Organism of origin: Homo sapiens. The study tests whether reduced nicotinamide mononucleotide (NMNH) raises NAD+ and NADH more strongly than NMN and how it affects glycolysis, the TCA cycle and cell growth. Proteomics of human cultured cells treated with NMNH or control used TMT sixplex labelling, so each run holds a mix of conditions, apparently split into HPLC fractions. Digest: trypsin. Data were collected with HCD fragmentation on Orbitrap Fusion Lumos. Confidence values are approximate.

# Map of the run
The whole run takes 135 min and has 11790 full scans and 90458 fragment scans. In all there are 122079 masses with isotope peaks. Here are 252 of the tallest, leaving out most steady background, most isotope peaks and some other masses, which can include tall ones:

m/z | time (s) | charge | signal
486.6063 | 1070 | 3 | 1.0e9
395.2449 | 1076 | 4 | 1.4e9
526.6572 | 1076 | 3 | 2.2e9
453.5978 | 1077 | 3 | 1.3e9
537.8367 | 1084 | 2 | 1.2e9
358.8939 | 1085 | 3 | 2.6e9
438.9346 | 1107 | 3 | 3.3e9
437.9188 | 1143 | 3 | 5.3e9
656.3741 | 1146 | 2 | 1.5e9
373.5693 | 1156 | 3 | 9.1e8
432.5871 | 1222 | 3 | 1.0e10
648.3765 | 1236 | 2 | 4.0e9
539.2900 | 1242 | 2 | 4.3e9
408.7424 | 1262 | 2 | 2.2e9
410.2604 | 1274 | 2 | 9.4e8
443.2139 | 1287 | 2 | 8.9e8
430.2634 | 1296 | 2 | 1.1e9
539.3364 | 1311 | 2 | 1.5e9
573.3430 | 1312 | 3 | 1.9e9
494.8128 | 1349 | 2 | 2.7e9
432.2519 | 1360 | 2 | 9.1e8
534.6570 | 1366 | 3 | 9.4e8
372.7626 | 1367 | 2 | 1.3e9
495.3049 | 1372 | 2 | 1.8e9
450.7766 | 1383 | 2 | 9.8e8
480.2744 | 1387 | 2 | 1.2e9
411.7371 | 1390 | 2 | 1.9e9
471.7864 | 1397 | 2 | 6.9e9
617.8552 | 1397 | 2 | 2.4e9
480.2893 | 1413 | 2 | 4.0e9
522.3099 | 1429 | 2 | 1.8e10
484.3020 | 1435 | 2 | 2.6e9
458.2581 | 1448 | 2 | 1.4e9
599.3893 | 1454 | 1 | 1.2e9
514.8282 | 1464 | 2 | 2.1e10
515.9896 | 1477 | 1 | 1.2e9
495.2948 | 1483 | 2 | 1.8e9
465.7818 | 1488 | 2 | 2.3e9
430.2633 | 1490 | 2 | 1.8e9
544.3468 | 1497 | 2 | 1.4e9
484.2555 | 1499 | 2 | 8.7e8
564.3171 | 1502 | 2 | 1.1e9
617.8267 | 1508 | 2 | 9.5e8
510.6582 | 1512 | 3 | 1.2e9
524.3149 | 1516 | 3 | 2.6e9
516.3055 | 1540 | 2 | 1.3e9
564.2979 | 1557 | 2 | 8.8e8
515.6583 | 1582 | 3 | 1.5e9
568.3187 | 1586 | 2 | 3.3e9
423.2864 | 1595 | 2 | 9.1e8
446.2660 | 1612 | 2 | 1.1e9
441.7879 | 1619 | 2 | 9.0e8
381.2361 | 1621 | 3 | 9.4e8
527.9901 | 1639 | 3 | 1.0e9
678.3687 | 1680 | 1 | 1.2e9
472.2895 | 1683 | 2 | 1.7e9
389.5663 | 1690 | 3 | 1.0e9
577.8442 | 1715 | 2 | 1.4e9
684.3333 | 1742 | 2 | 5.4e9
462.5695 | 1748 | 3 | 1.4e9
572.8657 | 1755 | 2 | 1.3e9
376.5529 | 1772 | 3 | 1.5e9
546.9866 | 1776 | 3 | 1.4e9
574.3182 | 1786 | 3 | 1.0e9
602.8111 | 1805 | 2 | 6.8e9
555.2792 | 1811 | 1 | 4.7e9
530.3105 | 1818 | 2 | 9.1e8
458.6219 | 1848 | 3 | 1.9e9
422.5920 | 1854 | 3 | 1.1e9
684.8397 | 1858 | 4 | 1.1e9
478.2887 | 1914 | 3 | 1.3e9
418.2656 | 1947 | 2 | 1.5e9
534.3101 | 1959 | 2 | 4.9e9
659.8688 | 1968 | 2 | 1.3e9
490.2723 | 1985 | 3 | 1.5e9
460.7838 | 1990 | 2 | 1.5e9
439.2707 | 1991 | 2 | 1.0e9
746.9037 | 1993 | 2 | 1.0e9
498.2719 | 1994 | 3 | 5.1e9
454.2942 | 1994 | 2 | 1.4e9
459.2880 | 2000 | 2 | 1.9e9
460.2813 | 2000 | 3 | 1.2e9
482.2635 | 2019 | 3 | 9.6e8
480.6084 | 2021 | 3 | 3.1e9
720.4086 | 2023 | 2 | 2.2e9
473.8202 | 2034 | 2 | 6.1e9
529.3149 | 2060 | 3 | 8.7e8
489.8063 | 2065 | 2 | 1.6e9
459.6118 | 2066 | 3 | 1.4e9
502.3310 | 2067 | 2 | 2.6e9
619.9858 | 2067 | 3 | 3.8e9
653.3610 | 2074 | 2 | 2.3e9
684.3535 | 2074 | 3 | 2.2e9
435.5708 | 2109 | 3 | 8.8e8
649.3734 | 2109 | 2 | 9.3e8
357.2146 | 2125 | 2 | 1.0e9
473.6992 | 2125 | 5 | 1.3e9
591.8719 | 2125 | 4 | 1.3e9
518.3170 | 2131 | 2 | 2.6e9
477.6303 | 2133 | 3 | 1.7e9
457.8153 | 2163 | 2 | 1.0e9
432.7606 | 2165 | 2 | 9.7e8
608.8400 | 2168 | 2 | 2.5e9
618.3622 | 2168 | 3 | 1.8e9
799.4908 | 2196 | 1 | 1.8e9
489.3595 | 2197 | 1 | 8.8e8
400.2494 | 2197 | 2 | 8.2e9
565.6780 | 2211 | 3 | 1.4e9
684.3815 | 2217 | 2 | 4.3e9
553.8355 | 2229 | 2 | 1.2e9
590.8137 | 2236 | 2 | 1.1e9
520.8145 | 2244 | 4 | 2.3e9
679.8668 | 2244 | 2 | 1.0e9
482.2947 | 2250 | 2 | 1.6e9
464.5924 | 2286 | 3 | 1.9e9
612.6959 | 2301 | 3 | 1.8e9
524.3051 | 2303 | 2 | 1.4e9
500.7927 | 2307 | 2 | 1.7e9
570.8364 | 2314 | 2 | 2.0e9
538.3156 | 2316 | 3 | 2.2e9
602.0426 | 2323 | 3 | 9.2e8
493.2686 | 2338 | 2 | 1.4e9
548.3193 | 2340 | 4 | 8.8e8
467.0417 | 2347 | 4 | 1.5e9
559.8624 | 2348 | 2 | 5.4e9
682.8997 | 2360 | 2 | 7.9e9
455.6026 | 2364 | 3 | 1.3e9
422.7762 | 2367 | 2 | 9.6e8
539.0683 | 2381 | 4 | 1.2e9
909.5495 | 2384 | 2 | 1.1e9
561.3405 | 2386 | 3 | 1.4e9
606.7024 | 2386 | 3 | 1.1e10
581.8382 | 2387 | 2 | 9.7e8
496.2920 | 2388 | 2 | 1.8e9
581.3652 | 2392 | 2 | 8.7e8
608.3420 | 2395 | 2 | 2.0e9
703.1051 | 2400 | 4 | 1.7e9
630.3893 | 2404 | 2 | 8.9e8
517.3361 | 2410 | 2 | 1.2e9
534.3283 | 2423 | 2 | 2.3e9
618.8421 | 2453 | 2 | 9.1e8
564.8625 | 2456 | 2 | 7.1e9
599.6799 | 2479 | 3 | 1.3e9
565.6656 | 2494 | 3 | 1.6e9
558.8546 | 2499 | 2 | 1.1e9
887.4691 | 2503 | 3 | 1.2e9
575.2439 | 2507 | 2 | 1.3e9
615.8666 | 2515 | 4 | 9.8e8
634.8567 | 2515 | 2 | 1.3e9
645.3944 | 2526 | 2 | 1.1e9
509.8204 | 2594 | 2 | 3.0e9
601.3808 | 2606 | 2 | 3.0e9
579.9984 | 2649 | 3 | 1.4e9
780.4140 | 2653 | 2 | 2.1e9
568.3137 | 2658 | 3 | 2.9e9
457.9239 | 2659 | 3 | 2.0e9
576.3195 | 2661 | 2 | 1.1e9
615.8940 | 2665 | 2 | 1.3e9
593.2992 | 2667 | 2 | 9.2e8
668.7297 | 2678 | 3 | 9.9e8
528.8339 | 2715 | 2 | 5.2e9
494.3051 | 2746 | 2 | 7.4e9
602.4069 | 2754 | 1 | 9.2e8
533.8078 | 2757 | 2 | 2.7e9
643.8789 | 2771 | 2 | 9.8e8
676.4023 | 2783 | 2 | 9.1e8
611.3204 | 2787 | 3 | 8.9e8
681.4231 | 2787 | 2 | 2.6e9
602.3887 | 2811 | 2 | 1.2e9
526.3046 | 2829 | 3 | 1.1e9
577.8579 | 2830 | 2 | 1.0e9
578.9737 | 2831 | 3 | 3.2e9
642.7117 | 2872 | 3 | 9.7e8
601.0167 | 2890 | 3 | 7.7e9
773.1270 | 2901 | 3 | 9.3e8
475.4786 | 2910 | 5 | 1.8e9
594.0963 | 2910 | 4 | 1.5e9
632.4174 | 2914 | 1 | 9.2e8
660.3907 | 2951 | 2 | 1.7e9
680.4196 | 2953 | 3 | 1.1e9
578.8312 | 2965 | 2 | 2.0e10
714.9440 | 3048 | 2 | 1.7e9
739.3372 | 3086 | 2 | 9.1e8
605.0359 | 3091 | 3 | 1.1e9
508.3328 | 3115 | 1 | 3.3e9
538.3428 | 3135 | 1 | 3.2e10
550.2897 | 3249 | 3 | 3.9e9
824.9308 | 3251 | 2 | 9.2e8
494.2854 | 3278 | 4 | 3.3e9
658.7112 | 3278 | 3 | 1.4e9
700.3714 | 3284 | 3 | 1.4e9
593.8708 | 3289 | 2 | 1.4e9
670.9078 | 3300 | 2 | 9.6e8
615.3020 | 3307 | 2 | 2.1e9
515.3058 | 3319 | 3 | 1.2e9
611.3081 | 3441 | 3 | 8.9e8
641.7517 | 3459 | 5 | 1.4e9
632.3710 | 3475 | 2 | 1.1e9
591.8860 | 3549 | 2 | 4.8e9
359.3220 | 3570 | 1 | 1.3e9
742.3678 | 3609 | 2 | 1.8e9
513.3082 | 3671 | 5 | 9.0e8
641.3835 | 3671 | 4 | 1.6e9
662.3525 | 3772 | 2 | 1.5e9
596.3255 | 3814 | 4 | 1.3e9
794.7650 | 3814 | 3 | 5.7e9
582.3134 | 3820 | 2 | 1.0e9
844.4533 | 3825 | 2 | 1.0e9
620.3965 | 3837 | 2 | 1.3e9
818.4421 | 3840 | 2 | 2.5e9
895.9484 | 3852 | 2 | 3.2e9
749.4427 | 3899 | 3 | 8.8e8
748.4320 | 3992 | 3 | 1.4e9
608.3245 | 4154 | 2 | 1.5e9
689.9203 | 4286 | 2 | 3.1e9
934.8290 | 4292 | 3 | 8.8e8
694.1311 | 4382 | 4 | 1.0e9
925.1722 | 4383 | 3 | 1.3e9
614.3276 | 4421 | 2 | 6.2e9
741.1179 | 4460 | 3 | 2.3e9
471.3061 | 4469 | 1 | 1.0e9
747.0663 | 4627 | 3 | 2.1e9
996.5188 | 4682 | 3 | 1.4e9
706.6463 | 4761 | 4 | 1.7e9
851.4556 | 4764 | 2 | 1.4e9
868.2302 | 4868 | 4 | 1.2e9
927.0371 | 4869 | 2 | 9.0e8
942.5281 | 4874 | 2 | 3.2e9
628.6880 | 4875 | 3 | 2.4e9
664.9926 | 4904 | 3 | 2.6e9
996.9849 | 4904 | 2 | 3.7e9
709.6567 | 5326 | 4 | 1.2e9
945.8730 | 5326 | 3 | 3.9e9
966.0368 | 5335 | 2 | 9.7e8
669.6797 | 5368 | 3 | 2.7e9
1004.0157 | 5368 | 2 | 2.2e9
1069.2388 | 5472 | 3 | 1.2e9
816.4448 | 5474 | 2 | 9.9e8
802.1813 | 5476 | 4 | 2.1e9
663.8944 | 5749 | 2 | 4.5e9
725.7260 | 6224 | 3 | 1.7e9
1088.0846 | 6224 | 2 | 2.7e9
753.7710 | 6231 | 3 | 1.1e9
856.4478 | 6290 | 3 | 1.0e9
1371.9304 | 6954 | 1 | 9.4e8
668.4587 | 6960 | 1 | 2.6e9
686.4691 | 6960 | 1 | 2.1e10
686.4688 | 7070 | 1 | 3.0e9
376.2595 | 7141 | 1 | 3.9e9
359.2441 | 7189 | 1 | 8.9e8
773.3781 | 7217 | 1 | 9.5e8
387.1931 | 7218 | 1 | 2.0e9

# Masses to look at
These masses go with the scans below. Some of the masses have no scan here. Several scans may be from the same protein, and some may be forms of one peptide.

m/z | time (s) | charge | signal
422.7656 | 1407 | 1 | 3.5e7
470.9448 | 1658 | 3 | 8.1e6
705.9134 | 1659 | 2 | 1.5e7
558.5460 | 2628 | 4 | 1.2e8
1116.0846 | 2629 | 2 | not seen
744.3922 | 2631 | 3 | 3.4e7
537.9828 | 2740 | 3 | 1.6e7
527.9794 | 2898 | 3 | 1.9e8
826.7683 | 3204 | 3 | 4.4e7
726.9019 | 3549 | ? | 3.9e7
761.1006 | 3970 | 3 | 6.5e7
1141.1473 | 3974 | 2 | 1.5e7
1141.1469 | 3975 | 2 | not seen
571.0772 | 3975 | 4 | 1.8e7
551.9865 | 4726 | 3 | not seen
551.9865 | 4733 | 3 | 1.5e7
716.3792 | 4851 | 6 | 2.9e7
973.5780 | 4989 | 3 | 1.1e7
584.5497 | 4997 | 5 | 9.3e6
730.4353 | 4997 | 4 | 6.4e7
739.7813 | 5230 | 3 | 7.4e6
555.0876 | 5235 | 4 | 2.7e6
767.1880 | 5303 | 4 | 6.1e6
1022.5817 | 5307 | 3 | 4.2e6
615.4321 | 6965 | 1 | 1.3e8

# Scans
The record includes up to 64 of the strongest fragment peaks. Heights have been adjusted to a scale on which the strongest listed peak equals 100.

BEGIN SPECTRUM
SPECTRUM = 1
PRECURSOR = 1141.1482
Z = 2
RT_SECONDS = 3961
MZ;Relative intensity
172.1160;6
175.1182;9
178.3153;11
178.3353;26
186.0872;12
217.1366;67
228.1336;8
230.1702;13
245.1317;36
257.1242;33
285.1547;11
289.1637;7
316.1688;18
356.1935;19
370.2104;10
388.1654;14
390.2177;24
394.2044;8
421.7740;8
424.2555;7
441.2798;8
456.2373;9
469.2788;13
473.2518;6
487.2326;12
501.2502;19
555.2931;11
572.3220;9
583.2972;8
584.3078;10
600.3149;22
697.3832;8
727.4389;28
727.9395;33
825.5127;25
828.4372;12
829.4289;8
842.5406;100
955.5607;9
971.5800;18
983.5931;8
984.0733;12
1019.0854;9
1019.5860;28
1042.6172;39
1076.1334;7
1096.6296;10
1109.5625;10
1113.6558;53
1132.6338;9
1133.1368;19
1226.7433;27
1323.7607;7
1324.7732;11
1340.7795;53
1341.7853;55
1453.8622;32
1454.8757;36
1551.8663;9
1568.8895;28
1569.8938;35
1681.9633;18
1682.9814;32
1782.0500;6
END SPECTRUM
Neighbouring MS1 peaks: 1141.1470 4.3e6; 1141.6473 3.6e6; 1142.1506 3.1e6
Rank 1: MIAGQVLDINLAAEPK[TMT6plex]VNR (confidence 0.99)
Protein: Heterogeneous nuclear ribonucleoproteins C1/C2 (HNRNPC, P07910)
Peak identities: 175.1182 y1 | 186.0872 int(GQ) | 217.1366 a2 | 228.1336 int(QV) | 230.1702 intact tag | 245.1317 b2 | 257.1242 int(AGQ) | 285.1547 int(GQV) | 289.1637 y2 | 316.1688 b3 | 356.1935 int(AGQV) | 370.2104 int(IAGQ) | 473.2518 a5 | 501.2502 b5 | 572.3220 a6 | 583.2972 b6-17 | 600.3149 b6 | 727.4389 y11^2 | 727.9395 y11^2 iso1 | 825.5127 y5-17 | 828.4372 b8 | 842.5406 y5 | 971.5800 y6 | 1019.0854 y17^2 | 1042.6172 y7 | 1096.6296 y8-17 | 1113.6558 y8 | 1132.6338 parent-17^2 | 1133.1368 parent-17^2 iso1 | 1226.7433 y9 | 1323.7607 y10-17 | 1340.7795 y10 | 1341.7853 y10 iso1 | 1453.8622 y11 | 1454.8757 y11 iso1 | 1551.8663 y12-17 | 1568.8895 y12 | 1569.8938 y12 iso1 | 1681.9633 y13

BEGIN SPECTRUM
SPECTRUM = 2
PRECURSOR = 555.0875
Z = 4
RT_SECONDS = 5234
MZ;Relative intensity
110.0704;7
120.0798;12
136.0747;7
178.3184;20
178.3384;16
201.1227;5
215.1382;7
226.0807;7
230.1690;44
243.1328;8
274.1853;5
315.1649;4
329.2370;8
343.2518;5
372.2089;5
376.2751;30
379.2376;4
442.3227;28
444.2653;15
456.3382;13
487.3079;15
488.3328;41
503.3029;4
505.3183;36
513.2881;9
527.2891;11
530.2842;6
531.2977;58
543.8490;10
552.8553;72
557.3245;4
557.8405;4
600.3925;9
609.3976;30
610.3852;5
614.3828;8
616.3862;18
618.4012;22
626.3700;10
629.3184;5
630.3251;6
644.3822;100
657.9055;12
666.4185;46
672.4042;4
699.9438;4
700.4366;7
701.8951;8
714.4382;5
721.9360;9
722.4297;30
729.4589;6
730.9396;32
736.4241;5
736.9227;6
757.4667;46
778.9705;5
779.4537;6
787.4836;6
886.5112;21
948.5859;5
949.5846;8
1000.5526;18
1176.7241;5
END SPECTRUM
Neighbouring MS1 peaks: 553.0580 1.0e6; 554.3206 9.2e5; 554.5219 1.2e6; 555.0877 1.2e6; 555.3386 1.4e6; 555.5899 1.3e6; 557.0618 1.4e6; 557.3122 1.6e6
Rank 1: [TMT6plex]-VDSLLENLEK[TMT6plex]IEK[TMT6plex] (confidence 0.99)
Protein: Heterogeneous nuclear ribonucleoproteins C1/C2 (HNRNPC, P07910) (or a close relative)
Peak identities: 201.1227 int(SL) | 215.1382 int(LE-28) | 230.1690 intact tag | 243.1328 int(LE) | 329.2370 b1 | 376.2751 y1 | 444.2653 b2 | 487.3079 y2-18 | 488.3328 y4^2 | 503.3029 a3 | 505.3183 y2 | 513.2881 b3-18 | 531.2977 b3 | 543.8490 y5-18^2 | 552.8553 y5^2 | 600.3925 y3-18 | 609.3976 y6^2 | 616.3862 a4 | 618.4012 y3 | 626.3700 b4-18 | 644.3822 b4 | 657.9055 y7-17^2 | 666.4185 y7^2 | 714.4382 int(NLEK[TMT6plex]) | 721.9360 y8-18^2 | 722.4297 y8-17^2 | 730.9396 y8^2 | 757.4667 b5 | 778.9705 y9-17^2 | 787.4836 y9^2 | 886.5112 b6 | 1000.5526 b7

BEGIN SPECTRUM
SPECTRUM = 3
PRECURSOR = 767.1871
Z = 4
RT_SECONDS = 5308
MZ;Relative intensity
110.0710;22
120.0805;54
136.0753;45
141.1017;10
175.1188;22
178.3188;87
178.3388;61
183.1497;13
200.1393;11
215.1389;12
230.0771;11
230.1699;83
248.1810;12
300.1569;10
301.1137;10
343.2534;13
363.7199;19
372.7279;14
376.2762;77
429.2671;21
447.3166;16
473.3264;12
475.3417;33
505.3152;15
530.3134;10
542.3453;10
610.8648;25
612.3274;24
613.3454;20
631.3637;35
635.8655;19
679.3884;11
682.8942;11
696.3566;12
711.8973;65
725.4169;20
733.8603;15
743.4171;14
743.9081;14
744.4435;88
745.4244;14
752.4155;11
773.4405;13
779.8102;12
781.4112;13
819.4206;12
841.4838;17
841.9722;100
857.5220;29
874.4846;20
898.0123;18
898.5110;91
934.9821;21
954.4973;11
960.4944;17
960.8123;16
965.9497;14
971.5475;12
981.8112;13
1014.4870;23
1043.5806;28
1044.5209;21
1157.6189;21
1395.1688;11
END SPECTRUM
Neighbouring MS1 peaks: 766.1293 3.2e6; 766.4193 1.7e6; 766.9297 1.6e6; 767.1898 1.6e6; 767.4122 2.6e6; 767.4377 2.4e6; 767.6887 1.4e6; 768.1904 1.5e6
Rank 1: [TMT6plex]-QATTIIADNIIFLSDQTK[TMT6plex]EK[TMT6plex]E (confidence 0.99)
Protein: Single-stranded DNA-binding protein, mitochondrial (SSBP1, Q04837)
Peak identities: 120.0805 imm. F | 230.1699 intact tag | 300.1569 int(IAD) | 301.1137 int(ADN) | 429.2671 b2 | 505.3152 y2 | 530.3134 b3 | 610.8648 y6^2 | 613.3454 b4-18 | 631.3637 b4 | 711.8973 y8^2 | 744.4435 b5 | 841.9722 y10^2 | 857.5220 b6 | 898.5110 y11^2 | 1043.5806 b8 | 1157.6189 b9

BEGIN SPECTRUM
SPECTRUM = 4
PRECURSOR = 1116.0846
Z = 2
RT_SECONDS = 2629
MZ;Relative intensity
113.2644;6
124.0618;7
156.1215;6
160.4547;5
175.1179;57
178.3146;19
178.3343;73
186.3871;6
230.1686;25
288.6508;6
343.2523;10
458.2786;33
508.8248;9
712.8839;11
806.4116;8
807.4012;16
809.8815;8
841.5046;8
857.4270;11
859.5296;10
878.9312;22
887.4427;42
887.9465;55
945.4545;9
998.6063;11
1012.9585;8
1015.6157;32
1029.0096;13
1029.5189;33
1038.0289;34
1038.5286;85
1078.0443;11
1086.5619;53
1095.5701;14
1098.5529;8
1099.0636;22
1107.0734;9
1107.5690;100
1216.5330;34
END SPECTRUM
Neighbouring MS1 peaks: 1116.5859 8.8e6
Rank 1: [TMT6plex]-IDYGEYMDK[TMT6plex]NNVRR (confidence 0.90)
Protein: Single-stranded DNA-binding protein, mitochondrial (SSBP1, Q04837)
Peak identities: 175.1179 y1 | 230.1686 intact tag | 343.2523 b1 | 458.2786 b2 | 712.8839 y9^2 | 807.4012 b5 | 878.9312 y12-17^2 | 887.4427 y12^2 | 887.9465 y12^2 iso1 | 998.6063 y6-17 | 1107.0734 parent-18^2 | 1107.5690 parent-17^2 | 1216.5330 b8

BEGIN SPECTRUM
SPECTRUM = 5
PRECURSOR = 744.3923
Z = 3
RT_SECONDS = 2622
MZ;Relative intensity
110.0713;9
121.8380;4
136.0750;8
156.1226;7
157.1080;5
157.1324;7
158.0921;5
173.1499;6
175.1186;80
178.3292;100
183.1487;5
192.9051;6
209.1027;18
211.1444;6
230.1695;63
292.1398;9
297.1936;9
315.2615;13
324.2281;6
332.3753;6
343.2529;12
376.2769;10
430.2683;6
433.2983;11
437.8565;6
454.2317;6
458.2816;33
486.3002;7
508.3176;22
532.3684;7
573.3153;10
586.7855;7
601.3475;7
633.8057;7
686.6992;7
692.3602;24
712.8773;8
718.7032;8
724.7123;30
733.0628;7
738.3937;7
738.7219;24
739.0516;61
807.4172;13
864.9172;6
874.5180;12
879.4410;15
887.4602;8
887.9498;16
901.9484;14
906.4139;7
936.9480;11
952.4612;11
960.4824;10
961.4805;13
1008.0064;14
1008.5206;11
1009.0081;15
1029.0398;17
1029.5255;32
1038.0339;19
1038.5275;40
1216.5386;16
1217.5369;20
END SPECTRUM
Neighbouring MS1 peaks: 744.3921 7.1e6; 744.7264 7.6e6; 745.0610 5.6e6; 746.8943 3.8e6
Same neutral mass as scan 4, at another charge and at about the same time. Recurring here: that scan's b1, b2, b5, b8, y1, y9^2 and y12^2.
Rank 1: [TMT6plex]-IDYGEYMDK[TMT6plex]NNVRR (confidence 0.90)
Protein: Single-stranded DNA-binding protein, mitochondrial (SSBP1, Q04837)
Peak identities: 136.0750 imm. Y | 157.1080 y1-18 | 158.0921 y1-17 | 175.1186 y1 | 230.1695 intact tag | 315.2615 a1 | 343.2529 b1 | 458.2816 b2 | 508.3176 y6^2 | 712.8773 y9^2 | 738.3937 parent-18^3 | 738.7219 parent-17^3 | 739.0516 parent-17^3 iso1 | 807.4172 b5 | 887.4602 y12^2 | 952.4612 b6-18 | 1029.0398 b13^2 | 1216.5386 b8 | 1217.5369 b8 iso1

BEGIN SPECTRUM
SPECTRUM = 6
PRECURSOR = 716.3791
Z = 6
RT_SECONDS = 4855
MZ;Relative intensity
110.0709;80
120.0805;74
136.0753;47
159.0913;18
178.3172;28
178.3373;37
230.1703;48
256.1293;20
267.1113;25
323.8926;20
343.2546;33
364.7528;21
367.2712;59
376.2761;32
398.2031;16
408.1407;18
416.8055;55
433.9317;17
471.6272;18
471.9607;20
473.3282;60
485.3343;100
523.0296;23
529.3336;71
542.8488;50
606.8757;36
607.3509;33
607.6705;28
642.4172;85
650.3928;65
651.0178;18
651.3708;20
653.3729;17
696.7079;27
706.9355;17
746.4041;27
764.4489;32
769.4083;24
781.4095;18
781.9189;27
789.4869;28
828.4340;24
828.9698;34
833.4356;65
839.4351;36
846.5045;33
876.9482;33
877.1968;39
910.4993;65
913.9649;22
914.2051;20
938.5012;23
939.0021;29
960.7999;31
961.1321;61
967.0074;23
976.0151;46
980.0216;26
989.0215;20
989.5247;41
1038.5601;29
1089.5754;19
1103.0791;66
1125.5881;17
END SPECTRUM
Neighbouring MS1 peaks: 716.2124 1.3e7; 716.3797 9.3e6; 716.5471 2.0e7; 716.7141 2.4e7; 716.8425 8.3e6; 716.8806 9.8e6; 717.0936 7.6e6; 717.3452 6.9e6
Rank 1: unknown

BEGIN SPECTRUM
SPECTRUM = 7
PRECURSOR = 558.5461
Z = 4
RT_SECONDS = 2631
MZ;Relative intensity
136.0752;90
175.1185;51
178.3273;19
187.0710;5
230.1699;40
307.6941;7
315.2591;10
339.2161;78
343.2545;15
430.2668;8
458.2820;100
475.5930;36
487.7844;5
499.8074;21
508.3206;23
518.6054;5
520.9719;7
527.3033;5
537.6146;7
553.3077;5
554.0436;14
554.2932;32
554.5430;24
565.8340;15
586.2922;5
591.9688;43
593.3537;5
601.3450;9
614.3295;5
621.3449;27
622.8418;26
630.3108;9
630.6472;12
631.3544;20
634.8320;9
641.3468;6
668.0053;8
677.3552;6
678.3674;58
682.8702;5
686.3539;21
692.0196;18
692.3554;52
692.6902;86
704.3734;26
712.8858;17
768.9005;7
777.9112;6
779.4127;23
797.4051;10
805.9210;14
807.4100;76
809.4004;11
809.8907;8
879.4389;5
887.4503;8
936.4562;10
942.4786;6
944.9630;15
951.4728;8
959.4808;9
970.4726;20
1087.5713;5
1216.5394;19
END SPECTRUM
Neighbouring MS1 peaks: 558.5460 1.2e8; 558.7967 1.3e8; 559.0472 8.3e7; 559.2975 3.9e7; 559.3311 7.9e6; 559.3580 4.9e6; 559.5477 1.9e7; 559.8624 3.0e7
Same neutral mass as scan 5, in a different charge state and at about the same time. Shared peaks include that scan's b1, b2, b5, b8, y1, y6^2, y9^2 and y12^2.
Rank 1: [TMT6plex]-IDYGEYMDK[TMT6plex]NNVRR (confidence 0.99)
Protein: Single-stranded DNA-binding protein, mitochondrial (SSBP1, Q04837)
Peak identities: 136.0752 imm. Y | 175.1185 y1 | 187.0710 int(GE) | 230.1699 intact tag | 315.2591 a1 | 339.2161 y6^3 | 343.2545 b1 | 458.2820 b2 | 475.5930 y9^3 | 499.8074 y6-17^2 | 508.3206 y6^2 | 518.6054 y10^3 | 527.3033 y4-17 | 537.6146 y11^3 | 554.0436 parent-18^4 | 554.2932 parent-17^4 | 554.5430 parent-17^4 iso1 | 565.8340 y7^2 | 591.9688 y12^3 | 593.3537 a3 | 621.3449 b3 | 622.8418 y8-17^2 | 630.3108 y13^3 | 630.6472 y13^3 iso1 | 631.3544 y8^2 | 641.3468 y5-17 | 678.3674 b4 | 686.3539 b13^3 | 704.3734 y9-17^2 | 712.8858 y9^2 | 768.9005 y10-17^2 | 779.4127 a5 | 797.4051 y11-17^2 | 805.9210 y11^2 | 807.4100 b5 | 887.4503 y12^2 | 936.4562 y13-17^2 | 942.4786 a6 | 944.9630 y13^2 | 970.4726 b6 | 1216.5394 b8

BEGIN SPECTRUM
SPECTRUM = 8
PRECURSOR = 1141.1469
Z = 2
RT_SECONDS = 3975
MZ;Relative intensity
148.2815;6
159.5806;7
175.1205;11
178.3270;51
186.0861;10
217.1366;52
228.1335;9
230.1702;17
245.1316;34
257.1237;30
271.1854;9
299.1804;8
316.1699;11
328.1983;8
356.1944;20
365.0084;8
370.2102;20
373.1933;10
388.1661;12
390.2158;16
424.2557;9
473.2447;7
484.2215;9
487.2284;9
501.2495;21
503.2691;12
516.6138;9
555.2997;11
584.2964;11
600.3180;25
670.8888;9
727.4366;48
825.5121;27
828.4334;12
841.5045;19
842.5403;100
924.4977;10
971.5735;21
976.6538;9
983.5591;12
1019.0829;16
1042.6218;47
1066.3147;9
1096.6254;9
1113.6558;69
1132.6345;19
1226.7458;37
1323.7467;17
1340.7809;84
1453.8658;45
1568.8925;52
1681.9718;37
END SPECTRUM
Same precursor as scan 1 and at about the same time. Recurring here: that scan's y8, y9, y10, y11, y11^2, y12, y13 and y17^2.
Rank 1: MIAGQVLDINLAAEPK[TMT6plex]VNR (confidence 0.99)
Protein: Heterogeneous nuclear ribonucleoproteins C1/C2 (HNRNPC, P07910)
Peak identities: 175.1205 y1 | 186.0861 int(GQ) | 217.1366 a2 | 228.1335 int(QV) | 230.1702 intact tag | 245.1316 b2 | 257.1237 int(AGQ) | 316.1699 b3 | 356.1944 int(AGQV) | 370.2102 int(IAGQ) | 373.1933 b4 | 484.2215 b5-17 | 501.2495 b5 | 600.3180 b6 | 670.8888 y10^2 | 727.4366 y11^2 | 825.5121 y5-17 | 828.4334 b8 | 841.5045 y13^2 | 842.5403 y5 | 924.4977 b9-17 | 971.5735 y6 | 983.5591 y16^2 | 1019.0829 y17^2 | 1042.6218 y7 | 1096.6254 y8-17 | 1113.6558 y8 | 1132.6345 parent-17^2 | 1226.7458 y9 | 1323.7467 y10-17 | 1340.7809 y10 | 1453.8658 y11 | 1568.8925 y12 | 1681.9718 y13

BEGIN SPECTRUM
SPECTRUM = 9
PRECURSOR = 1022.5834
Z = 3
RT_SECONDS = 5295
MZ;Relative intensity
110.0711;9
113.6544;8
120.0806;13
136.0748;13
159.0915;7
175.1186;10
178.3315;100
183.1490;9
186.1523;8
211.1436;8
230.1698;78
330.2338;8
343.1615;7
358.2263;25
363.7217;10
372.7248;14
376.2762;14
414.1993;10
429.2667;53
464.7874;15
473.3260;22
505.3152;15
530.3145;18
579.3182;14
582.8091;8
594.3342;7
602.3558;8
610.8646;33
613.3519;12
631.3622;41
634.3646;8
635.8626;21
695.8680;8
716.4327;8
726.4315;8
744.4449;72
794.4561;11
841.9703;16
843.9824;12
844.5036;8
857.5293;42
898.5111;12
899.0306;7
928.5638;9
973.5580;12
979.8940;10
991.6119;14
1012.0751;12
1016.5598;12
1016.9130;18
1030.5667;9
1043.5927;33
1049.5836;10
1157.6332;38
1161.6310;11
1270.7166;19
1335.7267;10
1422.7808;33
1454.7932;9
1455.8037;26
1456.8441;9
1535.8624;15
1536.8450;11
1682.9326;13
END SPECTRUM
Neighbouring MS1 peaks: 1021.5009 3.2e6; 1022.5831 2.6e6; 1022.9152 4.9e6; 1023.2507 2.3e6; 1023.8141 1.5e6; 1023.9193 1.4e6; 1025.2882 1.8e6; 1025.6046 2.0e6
The same neutral mass as scan 3, in a different charge state and at about the same time. Recurring here: that scan's b5, b6, b8, b9, y2, y6^2, y10^2 and y11^2.
Rank 1: [TMT6plex]-QATTIIADNIIFLSDQTK[TMT6plex]EK[TMT6plex]E (confidence 0.99)
Protein: Single-stranded DNA-binding protein, mitochondrial (SSBP1, Q04837)
Peak identities: 120.0806 imm. F | 230.1698 intact tag | 330.2338 a1 | 343.1615 int(DNI) | 358.2263 b1 | 414.1993 int(IADN) | 429.2667 b2 | 505.3152 y2 | 530.3145 b3 | 602.3558 y6-17^2 | 610.8646 y6^2 | 613.3519 b4-18 | 631.3622 b4 | 634.3646 y3 | 726.4315 b5-18 | 744.4449 b5 | 841.9703 y10^2 | 857.5293 b6 | 898.5111 y11^2 | 928.5638 b7 | 991.6119 y4 | 1012.0751 y13^2 | 1016.9130 parent-17^3 | 1043.5927 b8 | 1157.6332 b9 | 1270.7166 b10 | 1422.7808 y8 | 1535.8624 y9 | 1682.9326 y10

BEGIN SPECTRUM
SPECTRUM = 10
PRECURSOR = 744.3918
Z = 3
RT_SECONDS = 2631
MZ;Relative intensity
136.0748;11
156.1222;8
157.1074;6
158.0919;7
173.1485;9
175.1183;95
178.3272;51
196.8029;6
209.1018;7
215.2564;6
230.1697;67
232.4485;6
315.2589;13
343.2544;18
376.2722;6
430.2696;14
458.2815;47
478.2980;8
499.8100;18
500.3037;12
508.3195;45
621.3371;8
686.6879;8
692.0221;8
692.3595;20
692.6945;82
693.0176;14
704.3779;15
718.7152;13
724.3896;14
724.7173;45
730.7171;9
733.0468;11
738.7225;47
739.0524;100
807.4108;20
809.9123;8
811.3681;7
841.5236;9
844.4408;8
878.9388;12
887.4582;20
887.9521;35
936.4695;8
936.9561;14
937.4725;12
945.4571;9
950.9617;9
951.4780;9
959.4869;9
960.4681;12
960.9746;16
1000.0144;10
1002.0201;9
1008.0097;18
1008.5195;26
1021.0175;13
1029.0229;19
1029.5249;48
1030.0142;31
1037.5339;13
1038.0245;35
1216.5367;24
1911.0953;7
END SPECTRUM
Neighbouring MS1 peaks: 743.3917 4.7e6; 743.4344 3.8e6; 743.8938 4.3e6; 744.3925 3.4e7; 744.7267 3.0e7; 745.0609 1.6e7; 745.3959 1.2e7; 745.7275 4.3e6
The same neutral mass as scan 4, in a different charge state and at about the same time. The peaks in common include that scan's b1, b2, b5, b8, y1 and y12^2.
Rank 1: [TMT6plex]-IDYGEYMDK[TMT6plex]NNVRR (confidence 0.99)
Protein: Single-stranded DNA-binding protein, mitochondrial (SSBP1, Q04837)
Peak identities: 136.0748 imm. Y | 157.1074 y1-18 | 158.0919 y1-17 | 175.1183 y1 | 230.1697 intact tag | 315.2589 a1 | 343.2544 b1 | 458.2815 b2 | 499.8100 y6-17^2 | 508.3195 y6^2 | 621.3371 b3 | 704.3779 y9-17^2 | 738.7225 parent-17^3 | 739.0524 parent-17^3 iso1 | 807.4108 b5 | 878.9388 y12-17^2 | 887.4582 y12^2 | 887.9521 y12^2 iso1 | 950.9617 b12^2 | 1029.0229 b13^2 | 1216.5367 b8

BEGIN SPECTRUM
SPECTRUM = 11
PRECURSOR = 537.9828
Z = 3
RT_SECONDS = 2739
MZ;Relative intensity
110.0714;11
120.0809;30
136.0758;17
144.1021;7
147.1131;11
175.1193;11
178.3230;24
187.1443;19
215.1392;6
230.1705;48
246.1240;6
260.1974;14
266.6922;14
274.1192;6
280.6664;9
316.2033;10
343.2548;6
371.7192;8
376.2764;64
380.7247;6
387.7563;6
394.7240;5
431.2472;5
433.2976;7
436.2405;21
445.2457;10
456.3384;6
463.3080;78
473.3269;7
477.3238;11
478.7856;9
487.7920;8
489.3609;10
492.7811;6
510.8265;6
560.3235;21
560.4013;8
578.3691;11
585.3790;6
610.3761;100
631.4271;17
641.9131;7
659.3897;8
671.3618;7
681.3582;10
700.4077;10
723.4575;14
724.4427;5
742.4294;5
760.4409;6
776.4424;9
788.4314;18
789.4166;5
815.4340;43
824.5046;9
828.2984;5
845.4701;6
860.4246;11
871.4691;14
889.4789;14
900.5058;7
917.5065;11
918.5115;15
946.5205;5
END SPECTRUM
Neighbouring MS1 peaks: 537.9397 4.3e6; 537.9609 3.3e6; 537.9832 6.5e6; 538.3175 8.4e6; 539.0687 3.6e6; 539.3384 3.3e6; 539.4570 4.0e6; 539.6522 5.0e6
Rank 1: K[TMT6plex]SDVETIFSK[TMT6plex] (confidence 0.75); else [TMT6plex]-KSDVETIFSK[TMT6plex] (confidence 0.20)
Protein: RNA-binding protein Raly (RALY, Q9UKM9)
Peak identities (best match): 120.0809 imm. F | 187.1443 int(TI-28) | 215.1392 int(TI) | 230.1705 intact tag | 280.6664 b3^2 | 376.2764 y1 | 394.7240 b5^2 | 436.2405 b6-18^2 | 445.2457 b6^2 | 463.3080 y2 | 492.7811 b7-18^2 | 560.3235 b3 | 610.3761 y3 | 659.3897 b4 | 723.4575 y4 | 760.4409 a5 | 788.4314 b5 | 824.5046 y5 | 871.4691 b6-18 | 889.4789 b6

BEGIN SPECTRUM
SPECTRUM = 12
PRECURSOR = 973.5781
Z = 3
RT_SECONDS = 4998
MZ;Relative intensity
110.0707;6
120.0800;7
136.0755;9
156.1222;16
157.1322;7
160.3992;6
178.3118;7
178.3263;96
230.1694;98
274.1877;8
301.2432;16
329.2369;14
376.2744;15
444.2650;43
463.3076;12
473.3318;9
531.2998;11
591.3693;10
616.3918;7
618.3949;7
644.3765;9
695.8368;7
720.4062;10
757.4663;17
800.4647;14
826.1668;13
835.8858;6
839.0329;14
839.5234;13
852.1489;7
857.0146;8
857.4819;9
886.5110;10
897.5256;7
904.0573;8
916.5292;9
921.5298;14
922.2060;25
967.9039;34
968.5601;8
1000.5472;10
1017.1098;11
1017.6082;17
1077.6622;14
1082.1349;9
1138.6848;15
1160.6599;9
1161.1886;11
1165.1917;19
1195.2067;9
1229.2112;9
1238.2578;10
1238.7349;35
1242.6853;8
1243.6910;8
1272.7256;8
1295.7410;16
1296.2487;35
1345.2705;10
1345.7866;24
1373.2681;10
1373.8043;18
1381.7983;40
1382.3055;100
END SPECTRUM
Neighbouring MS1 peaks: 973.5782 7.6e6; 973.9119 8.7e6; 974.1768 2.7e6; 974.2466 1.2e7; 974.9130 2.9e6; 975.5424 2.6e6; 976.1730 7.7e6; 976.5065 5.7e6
Relative to scan 2, this peptide measures about 701.39 Da heavier. Recurring here: scan 2's b1, b2, b3, b4, b5, b6, b7 and y1. Moved by the same mass, divided by the ion's charge: scan 2's y4^2 to 839.0329 (y8^2 here), y7^2 to 1017.1098 (y11^2 here).
Rank 1: [TMT6plex]-VDSLLENLEK[TMT6plex]IEK[TMT6plex]EQSK[TMT6plex] (confidence 0.99)
Protein: Heterogeneous nuclear ribonucleoproteins C1/C2 (HNRNPC, P07910) (or a close relative)
Peak identities: 230.1694 intact tag | 301.2432 a1 | 329.2369 b1 | 376.2744 y1 | 444.2650 b2 | 463.3076 y2 | 531.2998 b3 | 591.3693 y3 | 644.3765 b4 | 720.4062 y4 | 757.4663 b5 | 800.4647 b10^2 | 839.0329 y8^2 | 857.0146 b11^2 | 886.5110 b6 | 921.5298 b12^2 | 967.9039 parent-17^3 | 1000.5472 b7 | 1017.1098 y11^2 | 1017.6082 y11^2 iso1 | 1077.6622 y5 | 1229.2112 y15-18^2 | 1238.2578 y15^2 | 1242.6853 b9 | 1243.6910 b9 iso1 | 1295.7410 y16^2 | 1296.2487 y16^2 iso1

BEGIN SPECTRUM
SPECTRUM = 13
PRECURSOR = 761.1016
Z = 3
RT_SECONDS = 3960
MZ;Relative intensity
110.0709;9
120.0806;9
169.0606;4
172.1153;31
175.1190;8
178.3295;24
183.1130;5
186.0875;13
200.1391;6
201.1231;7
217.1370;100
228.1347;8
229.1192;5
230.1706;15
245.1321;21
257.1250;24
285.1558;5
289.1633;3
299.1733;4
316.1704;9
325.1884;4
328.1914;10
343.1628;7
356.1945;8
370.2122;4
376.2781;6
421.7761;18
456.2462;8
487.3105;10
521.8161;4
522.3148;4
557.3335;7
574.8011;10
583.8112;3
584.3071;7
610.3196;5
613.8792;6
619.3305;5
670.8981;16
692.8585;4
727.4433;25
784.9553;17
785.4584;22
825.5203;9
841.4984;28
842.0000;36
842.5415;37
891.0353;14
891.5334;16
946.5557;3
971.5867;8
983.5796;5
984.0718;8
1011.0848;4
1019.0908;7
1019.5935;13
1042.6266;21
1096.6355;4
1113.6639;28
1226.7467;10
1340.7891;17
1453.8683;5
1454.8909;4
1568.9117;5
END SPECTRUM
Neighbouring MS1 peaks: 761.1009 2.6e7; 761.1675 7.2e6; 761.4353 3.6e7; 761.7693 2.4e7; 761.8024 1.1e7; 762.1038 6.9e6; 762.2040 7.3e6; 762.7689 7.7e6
Same neutral mass as scan 1, at another charge and at about the same time. Shared peaks include scan 1's y7, y8, y9, y10, y11, y11^2, y12 and y17^2.
Rank 1: MIAGQVLDINLAAEPK[TMT6plex]VNR (confidence 0.99)
Protein: Heterogeneous nuclear ribonucleoproteins C1/C2 (HNRNPC, P07910)
Peak identities: 175.1190 y1 | 186.0875 int(GQ) | 200.1391 int(QV-28) | 201.1231 int(LD-28) | 217.1370 a2 | 228.1347 int(QV) | 229.1192 int(LD) | 230.1706 intact tag | 245.1321 b2 | 257.1250 int(AGQ) | 285.1558 int(GQV) | 289.1633 y2 | 299.1733 int(NLA) | 316.1704 b3 | 343.1628 int(DIN) | 356.1945 int(AGQV) | 370.2122 int(IAGQ) | 421.7761 y5^2 | 456.2462 int(QVLD) | 521.8161 y7^2 | 522.3148 y7^2 iso1 | 557.3335 y8^2 | 613.8792 y9^2 | 670.8981 y10^2 | 727.4433 y11^2 | 784.9553 y12^2 | 785.4584 y12^2 iso1 | 825.5203 y5-17 | 841.4984 y13^2 | 842.0000 y13^2 iso1 | 842.5415 y5 | 891.0353 y14^2 | 891.5334 y14^2 iso1 | 946.5557 y15-17^2 | 971.5867 y6 | 983.5796 y16^2 | 1019.0908 y17^2 | 1019.5935 y17^2 iso1 | 1042.6266 y7 | 1096.6355 y8-17 | 1113.6639 y8 | 1226.7467 y9 | 1340.7891 y10 | 1453.8683 y11 | 1568.9117 y12

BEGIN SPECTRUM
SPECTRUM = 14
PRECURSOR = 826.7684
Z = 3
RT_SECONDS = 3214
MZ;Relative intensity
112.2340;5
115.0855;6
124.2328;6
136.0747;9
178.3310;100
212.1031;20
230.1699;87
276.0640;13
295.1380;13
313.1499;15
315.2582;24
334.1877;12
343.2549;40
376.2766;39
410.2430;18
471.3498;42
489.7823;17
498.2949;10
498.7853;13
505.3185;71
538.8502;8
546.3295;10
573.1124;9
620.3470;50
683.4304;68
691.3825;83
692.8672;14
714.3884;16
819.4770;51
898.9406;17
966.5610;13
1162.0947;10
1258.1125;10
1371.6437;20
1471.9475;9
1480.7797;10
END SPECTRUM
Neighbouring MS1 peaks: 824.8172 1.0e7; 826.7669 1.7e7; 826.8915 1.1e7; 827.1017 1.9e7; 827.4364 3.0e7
Rank 1: no reliable match

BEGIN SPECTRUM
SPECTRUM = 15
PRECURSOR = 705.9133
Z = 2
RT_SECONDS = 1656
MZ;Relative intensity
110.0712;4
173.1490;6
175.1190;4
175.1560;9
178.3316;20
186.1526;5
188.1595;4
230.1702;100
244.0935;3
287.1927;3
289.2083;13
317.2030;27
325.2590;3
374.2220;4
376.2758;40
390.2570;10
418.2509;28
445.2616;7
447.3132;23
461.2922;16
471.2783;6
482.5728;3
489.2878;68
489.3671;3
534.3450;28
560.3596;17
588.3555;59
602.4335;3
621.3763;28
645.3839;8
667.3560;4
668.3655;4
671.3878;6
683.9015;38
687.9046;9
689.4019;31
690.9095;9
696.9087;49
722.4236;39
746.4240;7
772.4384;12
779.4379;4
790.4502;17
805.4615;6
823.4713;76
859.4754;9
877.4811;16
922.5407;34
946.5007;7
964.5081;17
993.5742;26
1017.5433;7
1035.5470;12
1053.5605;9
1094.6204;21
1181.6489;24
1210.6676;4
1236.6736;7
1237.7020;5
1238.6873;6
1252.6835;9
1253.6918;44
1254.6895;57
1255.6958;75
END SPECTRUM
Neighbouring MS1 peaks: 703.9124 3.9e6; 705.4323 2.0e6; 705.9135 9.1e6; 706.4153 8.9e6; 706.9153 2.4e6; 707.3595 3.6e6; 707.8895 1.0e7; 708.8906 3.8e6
Rank 1: [TMT6plex]-STAVTTSSAK[TMT6plex] (confidence 0.99)
Protein: RNA-binding protein Raly (RALY, Q9UKM9)
Peak identities: 230.1702 intact tag | 289.2083 a1 | 317.2030 b1 | 376.2758 y1 | 390.2570 a2 | 418.2509 b2 | 447.3132 y2 | 461.2922 a3 | 471.2783 b3-18 | 489.2878 b3 | 534.3450 y3 | 560.3596 a4 | 588.3555 b4 | 621.3763 y4 | 671.3878 b5-18 | 689.4019 b5 | 696.9087 parent-18^2 | 722.4236 y5 | 772.4384 b6-18 | 790.4502 b6 | 805.4615 y6-18 | 823.4713 y6 | 859.4754 b7-18 | 877.4811 b7 | 922.5407 y7 | 946.5007 b8-18 | 964.5081 b8 | 993.5742 y8 | 1017.5433 b9-18 | 1035.5470 b9 | 1094.6204 y9

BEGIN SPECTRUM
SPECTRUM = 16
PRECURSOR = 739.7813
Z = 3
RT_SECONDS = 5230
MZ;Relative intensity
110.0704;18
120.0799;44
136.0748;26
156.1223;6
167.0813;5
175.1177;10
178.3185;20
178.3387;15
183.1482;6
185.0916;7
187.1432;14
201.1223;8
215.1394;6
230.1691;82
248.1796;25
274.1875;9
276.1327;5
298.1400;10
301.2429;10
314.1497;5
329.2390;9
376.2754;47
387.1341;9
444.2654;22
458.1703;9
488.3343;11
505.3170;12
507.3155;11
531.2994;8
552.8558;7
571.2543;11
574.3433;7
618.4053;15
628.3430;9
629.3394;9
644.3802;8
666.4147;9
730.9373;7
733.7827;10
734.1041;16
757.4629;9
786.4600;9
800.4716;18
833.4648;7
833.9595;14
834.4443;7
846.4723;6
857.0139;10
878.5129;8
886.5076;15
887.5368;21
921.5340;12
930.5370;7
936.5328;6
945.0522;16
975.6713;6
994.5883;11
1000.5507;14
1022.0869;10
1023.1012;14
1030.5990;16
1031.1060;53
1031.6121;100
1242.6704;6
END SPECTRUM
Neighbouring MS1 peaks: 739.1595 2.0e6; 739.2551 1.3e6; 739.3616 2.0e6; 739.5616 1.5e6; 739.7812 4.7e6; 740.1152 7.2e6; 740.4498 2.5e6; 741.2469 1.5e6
The same neutral mass as scan 2, in a different charge state and at about the same time. Recurring here: that scan's b7, y1, y2, y3, y4^2, y5^2, y7^2 and y8^2.
Rank 1: [TMT6plex]-VDSLLENLEK[TMT6plex]IEK[TMT6plex] (confidence 0.99)
Protein: Heterogeneous nuclear ribonucleoproteins C1/C2 (HNRNPC, P07910) (or a close relative)
Peak identities: 230.1691 intact tag | 301.2429 a1 | 329.2390 b1 | 376.2754 y1 | 444.2654 b2 | 488.3343 y4^2 | 505.3170 y2 | 531.2994 b3 | 552.8558 y5^2 | 618.4053 y3 | 644.3802 b4 | 666.4147 y7^2 | 730.9373 y8^2 | 733.7827 parent-18^3 | 734.1041 parent-17^3 | 757.4629 b5 | 800.4716 b10^2 | 857.0139 b11^2 | 886.5076 b6 | 887.5368 y11^2 | 921.5340 b12^2 | 936.5328 y12-17^2 | 945.0522 y12^2 | 975.6713 y4 | 1000.5507 b7 | 1242.6704 b9

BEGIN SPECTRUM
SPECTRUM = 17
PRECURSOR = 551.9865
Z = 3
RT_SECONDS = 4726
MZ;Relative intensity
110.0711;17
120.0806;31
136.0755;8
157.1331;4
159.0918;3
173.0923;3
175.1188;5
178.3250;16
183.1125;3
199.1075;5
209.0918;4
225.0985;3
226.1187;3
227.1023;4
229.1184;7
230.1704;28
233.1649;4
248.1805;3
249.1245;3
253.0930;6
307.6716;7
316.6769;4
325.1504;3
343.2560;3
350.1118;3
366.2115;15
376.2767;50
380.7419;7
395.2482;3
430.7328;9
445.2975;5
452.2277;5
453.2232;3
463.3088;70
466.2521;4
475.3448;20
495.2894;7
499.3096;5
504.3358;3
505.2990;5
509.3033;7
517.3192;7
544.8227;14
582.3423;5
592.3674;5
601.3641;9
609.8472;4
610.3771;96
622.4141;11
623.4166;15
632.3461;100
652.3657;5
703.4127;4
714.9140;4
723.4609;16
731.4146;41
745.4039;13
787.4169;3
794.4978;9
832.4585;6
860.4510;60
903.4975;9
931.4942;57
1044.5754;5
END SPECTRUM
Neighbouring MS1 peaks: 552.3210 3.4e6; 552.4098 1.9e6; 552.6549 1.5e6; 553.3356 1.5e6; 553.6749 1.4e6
Rank 1: [TMT6plex]-K[Lactyl]SDVEAIFSK[TMT6plex] (confidence 0.75); else none of these (confidence 0.25)
Protein: Heterogeneous nuclear ribonucleoproteins C1/C2 (HNRNPC, P07910) (or a close relative), if the peptide is right
Peak identities: 120.0806 imm. F | 229.1184 int(VE) | 230.1704 intact tag | 307.6716 b3-18^2 | 316.6769 b3^2 | 366.2115 b4^2 | 376.2767 y1 | 430.7328 b5^2 | 445.2975 y2-18 | 463.3088 y2 | 466.2521 b6^2 | 499.3096 b2-18 | 517.3192 b2 | 592.3674 y3-18 | 610.3771 y3 | 632.3461 b3 | 723.4609 y4 | 731.4146 b4 | 794.4978 y5 | 832.4585 a5 | 860.4510 b5 | 903.4975 a6 | 931.4942 b6 | 1044.5754 b7

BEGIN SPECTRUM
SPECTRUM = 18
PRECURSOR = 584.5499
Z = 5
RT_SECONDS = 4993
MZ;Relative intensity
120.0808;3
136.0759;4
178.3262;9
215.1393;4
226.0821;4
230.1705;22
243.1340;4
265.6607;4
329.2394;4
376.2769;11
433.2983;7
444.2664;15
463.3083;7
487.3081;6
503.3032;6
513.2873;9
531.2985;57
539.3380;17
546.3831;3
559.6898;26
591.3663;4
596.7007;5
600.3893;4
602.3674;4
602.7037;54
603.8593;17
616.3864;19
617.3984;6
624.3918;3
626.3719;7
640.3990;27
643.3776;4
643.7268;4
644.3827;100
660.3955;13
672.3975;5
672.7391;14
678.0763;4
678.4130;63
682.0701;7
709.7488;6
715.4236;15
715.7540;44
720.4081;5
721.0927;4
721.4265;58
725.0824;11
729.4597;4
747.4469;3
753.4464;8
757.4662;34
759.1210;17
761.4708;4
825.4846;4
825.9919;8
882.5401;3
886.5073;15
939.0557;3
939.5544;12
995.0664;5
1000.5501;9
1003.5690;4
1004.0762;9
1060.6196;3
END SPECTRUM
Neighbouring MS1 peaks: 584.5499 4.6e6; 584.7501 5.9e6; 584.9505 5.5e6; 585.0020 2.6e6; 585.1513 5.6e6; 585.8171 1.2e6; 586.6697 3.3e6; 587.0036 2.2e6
The same neutral mass as scan 12, at another charge and at about the same time. The peaks in common include scan 12's b4, b5, b6, b7, y1, y2, y3 and y4.
Rank 1: [TMT6plex]-VDSLLENLEK[TMT6plex]IEK[TMT6plex]EQSK[TMT6plex] (confidence 0.99)
Protein: Heterogeneous nuclear ribonucleoproteins C1/C2 (HNRNPC, P07910) (or a close relative)
Peak identities: 215.1393 int(LE-28) | 230.1705 intact tag | 243.1340 int(LE) | 329.2394 b1 | 376.2769 y1 | 444.2664 b2 | 463.3083 y2 | 487.3081 int(EK[TMT6plex]) | 503.3032 a3 | 513.2873 b3-18 | 531.2985 b3 | 539.3380 y5^2 | 559.6898 y8^3 | 591.3663 y3 | 600.3893 int(LEK[TMT6plex]) | 602.7037 y9^3 | 603.8593 y6^2 | 616.3864 a4 | 626.3719 b4-18 | 640.3990 y10^3 | 644.3827 b4 | 660.3955 y7^2 | 678.4130 y11^3 | 720.4081 y4 | 721.4265 y12^3 | 757.4662 b5 | 759.1210 y13^3 | 886.5073 b6 | 1000.5501 b7

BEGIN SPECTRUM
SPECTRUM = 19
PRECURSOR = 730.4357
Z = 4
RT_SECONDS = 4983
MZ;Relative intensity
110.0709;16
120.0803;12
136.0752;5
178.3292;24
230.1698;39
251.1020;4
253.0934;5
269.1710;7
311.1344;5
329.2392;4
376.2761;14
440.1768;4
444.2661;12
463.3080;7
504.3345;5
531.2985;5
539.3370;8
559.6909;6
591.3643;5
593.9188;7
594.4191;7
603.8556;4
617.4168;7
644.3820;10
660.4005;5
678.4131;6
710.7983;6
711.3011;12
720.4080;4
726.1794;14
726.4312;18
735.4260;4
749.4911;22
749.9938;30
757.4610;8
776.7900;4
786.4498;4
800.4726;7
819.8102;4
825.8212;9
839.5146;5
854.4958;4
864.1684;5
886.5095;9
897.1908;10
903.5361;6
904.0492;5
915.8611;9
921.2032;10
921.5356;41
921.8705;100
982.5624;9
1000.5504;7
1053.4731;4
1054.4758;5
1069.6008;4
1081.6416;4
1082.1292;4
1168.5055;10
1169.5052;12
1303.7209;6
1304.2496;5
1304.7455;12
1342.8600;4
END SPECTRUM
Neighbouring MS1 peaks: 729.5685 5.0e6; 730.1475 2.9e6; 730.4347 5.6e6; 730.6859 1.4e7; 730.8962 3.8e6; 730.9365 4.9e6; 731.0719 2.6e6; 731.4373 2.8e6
The same neutral mass as scan 18, at another charge and at about the same time. Recurring here: scan 18's y2, y3, y4, y5^2, y6^2, y7^2, y8^3 and y11^3.
Rank 1: [TMT6plex]-VDSLLENLEK[TMT6plex]IEK[TMT6plex]EQSK[TMT6plex] (confidence 0.99)
Protein: Heterogeneous nuclear ribonucleoproteins C1/C2 (HNRNPC, P07910) (or a close relative)
Peak identities: 230.1698 intact tag | 329.2392 b1 | 376.2761 y1 | 444.2661 b2 | 463.3080 y2 | 531.2985 b3 | 539.3370 y5^2 | 559.6909 y8^3 | 591.3643 y3 | 603.8556 y6^2 | 644.3820 b4 | 660.4005 y7^2 | 678.4131 y11^3 | 720.4080 y4 | 726.1794 parent-17^4 | 726.4312 parent-17^4 iso1 | 757.4610 b5 | 776.7900 b14^3 | 800.4726 b10^2 | 825.8212 y15^3 | 864.1684 y16^3 | 886.5095 b6 | 921.5356 b12^2 | 1000.5504 b7 | 1081.6416 y12^2

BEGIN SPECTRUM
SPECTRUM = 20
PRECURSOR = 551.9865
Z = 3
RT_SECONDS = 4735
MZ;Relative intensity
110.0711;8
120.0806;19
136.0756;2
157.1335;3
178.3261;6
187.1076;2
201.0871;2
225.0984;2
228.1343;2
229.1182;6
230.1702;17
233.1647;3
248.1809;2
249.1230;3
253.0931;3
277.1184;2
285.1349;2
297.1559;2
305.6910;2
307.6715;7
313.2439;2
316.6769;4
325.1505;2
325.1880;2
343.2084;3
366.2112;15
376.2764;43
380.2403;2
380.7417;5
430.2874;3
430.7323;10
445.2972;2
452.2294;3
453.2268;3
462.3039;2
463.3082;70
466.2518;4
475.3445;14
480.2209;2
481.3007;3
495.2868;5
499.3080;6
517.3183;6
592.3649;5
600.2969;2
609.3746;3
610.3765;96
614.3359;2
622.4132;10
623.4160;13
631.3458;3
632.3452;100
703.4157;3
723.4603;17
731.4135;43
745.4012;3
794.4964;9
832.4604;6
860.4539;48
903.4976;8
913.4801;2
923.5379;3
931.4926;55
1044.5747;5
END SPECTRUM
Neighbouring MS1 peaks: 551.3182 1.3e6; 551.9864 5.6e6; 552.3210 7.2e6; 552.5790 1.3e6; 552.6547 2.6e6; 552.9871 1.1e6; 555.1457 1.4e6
Rank 1: [TMT6plex]-K[Lactyl]SDVEAIFSK[TMT6plex] (confidence 0.75); else none of these (confidence 0.25)
Protein: Heterogeneous nuclear ribonucleoproteins C1/C2 (HNRNPC, P07910) (or a close relative), if the peptide is right
Peak identities: 120.0806 imm. F | 201.0871 int(EA) | 229.1182 int(VE) | 230.1702 intact tag | 305.6910 y3^2 | 307.6715 b3-18^2 | 316.6769 b3^2 | 366.2112 b4^2 | 376.2764 y1 | 430.2874 b1 | 430.7323 b5^2 | 445.2972 y2-18 | 463.3082 y2 | 466.2518 b6^2 | 499.3080 b2-18 | 517.3183 b2 | 592.3649 y3-18 | 610.3765 y3 | 614.3359 b3-18 | 632.3452 b3 | 703.4157 a4 | 723.4603 y4 | 731.4135 b4 | 794.4964 y5 | 832.4604 a5 | 860.4539 b5 | 903.4976 a6 | 913.4801 b6-18 | 923.5379 y6 | 931.4926 b6 | 1044.5747 b7

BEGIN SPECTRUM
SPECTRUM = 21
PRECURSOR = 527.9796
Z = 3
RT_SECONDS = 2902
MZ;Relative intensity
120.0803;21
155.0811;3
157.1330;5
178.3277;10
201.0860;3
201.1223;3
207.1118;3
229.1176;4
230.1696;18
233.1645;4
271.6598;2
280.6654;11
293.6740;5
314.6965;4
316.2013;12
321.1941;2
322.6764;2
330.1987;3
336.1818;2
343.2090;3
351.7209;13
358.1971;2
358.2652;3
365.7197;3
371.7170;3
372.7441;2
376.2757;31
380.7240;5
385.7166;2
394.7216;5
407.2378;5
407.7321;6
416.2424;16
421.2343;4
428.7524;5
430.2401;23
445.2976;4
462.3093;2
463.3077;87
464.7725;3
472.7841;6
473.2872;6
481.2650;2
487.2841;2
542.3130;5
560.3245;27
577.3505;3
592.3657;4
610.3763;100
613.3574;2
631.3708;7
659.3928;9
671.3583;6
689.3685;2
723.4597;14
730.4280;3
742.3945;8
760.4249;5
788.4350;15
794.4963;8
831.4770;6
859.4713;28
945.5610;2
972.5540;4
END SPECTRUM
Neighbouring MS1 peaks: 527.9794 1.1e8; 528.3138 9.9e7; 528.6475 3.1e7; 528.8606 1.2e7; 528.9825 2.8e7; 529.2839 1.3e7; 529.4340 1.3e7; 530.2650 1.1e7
Rank 1: K[TMT6plex]SDVEAIFSK[TMT6plex] (confidence 0.85); else [TMT6plex]-KSDVEAIFSK[TMT6plex] (confidence 0.10)
Protein: Heterogeneous nuclear ribonucleoproteins C1/C2 (HNRNPC, P07910) (or a close relative)
Peak identities (best match): 120.0803 imm. F | 201.0860 int(EA) | 201.1223 int(VE-28) | 229.1176 int(VE) | 230.1696 intact tag | 271.6598 b3-18^2 | 280.6654 b3^2 | 321.1941 b4-18^2 | 330.1987 b4^2 | 358.2652 y1-18 | 376.2757 y1 | 385.7166 b5-18^2 | 394.7216 b5^2 | 421.2343 b6-18^2 | 430.2401 b6^2 | 445.2976 b2 | 463.3077 y2 | 542.3130 b3-18 | 560.3245 b3 | 592.3657 y3-18 | 610.3763 y3 | 659.3928 b4 | 723.4597 y4 | 788.4350 b5 | 794.4963 y5 | 831.4770 a6 | 859.4713 b6 | 972.5540 b7

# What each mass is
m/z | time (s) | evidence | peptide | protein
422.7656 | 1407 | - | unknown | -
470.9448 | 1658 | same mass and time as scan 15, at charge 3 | [TMT6plex]-STAVTTSSAK[TMT6plex] | RALY
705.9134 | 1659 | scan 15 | [TMT6plex]-STAVTTSSAK[TMT6plex] | RALY
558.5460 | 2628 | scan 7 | [TMT6plex]-IDYGEYMDK[TMT6plex]NNVRR | SSBP1
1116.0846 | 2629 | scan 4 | [TMT6plex]-IDYGEYMDK[TMT6plex]NNVRR | SSBP1
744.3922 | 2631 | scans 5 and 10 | [TMT6plex]-IDYGEYMDK[TMT6plex]NNVRR | SSBP1
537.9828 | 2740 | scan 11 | K[TMT6plex]SDVETIFSK[TMT6plex] (site uncertain) | RALY
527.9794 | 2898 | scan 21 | K[TMT6plex]SDVEAIFSK[TMT6plex] (site uncertain) | HNRNPC (or a close relative)
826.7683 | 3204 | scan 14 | unknown | -
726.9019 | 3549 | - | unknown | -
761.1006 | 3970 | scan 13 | MIAGQVLDINLAAEPK[TMT6plex]VNR | HNRNPC
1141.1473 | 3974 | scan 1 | MIAGQVLDINLAAEPK[TMT6plex]VNR | HNRNPC
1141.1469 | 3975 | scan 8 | MIAGQVLDINLAAEPK[TMT6plex]VNR | HNRNPC
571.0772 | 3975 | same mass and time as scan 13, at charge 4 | MIAGQVLDINLAAEPK[TMT6plex]VNR | HNRNPC
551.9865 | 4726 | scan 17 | [TMT6plex]-K[Lactyl]SDVEAIFSK[TMT6plex] (uncertain) | HNRNPC (or a close relative), if the peptide is right
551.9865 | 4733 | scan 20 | [TMT6plex]-K[Lactyl]SDVEAIFSK[TMT6plex] (uncertain) | HNRNPC (or a close relative), if the peptide is right
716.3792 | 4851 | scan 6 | unknown | -
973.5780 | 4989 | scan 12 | [TMT6plex]-VDSLLENLEK[TMT6plex]IEK[TMT6plex]EQSK[TMT6plex] | HNRNPC (or a close relative)
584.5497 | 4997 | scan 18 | [TMT6plex]-VDSLLENLEK[TMT6plex]IEK[TMT6plex]EQSK[TMT6plex] | HNRNPC (or a close relative)
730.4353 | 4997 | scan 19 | [TMT6plex]-VDSLLENLEK[TMT6plex]IEK[TMT6plex]EQSK[TMT6plex] | HNRNPC (or a close relative)
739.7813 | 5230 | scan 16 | [TMT6plex]-VDSLLENLEK[TMT6plex]IEK[TMT6plex] | HNRNPC (or a close relative)
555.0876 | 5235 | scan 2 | [TMT6plex]-VDSLLENLEK[TMT6plex]IEK[TMT6plex] | HNRNPC (or a close relative)
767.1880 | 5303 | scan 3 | [TMT6plex]-QATTIIADNIIFLSDQTK[TMT6plex]EK[TMT6plex]E | SSBP1
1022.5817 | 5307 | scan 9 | [TMT6plex]-QATTIIADNIIFLSDQTK[TMT6plex]EK[TMT6plex]E | SSBP1
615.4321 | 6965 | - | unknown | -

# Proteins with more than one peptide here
- Scans 1, 2, 8, 12, 13, 16, 18, 19 and 21: 4 peptides of Heterogeneous nuclear ribonucleoproteins C1/C2 (HNRNPC, P07910). These scans cover residues 30-39, 74-92 and 207-223 of its 306 residues. 3 of the peptides could also come from a close relative. Scans 17 and 20 may belong here too.
- Scans 3, 4, 5, 7, 9 and 10: 2 peptides of Single-stranded DNA-binding protein, mitochondrial (SSBP1, Q04837). These scans cover residues 114-148 of its 148 residues.
- Scans 11 and 15: 2 peptides of RNA-binding protein Raly (RALY, Q9UKM9). These scans cover residues 35-44 and 170-179 of its 306 residues.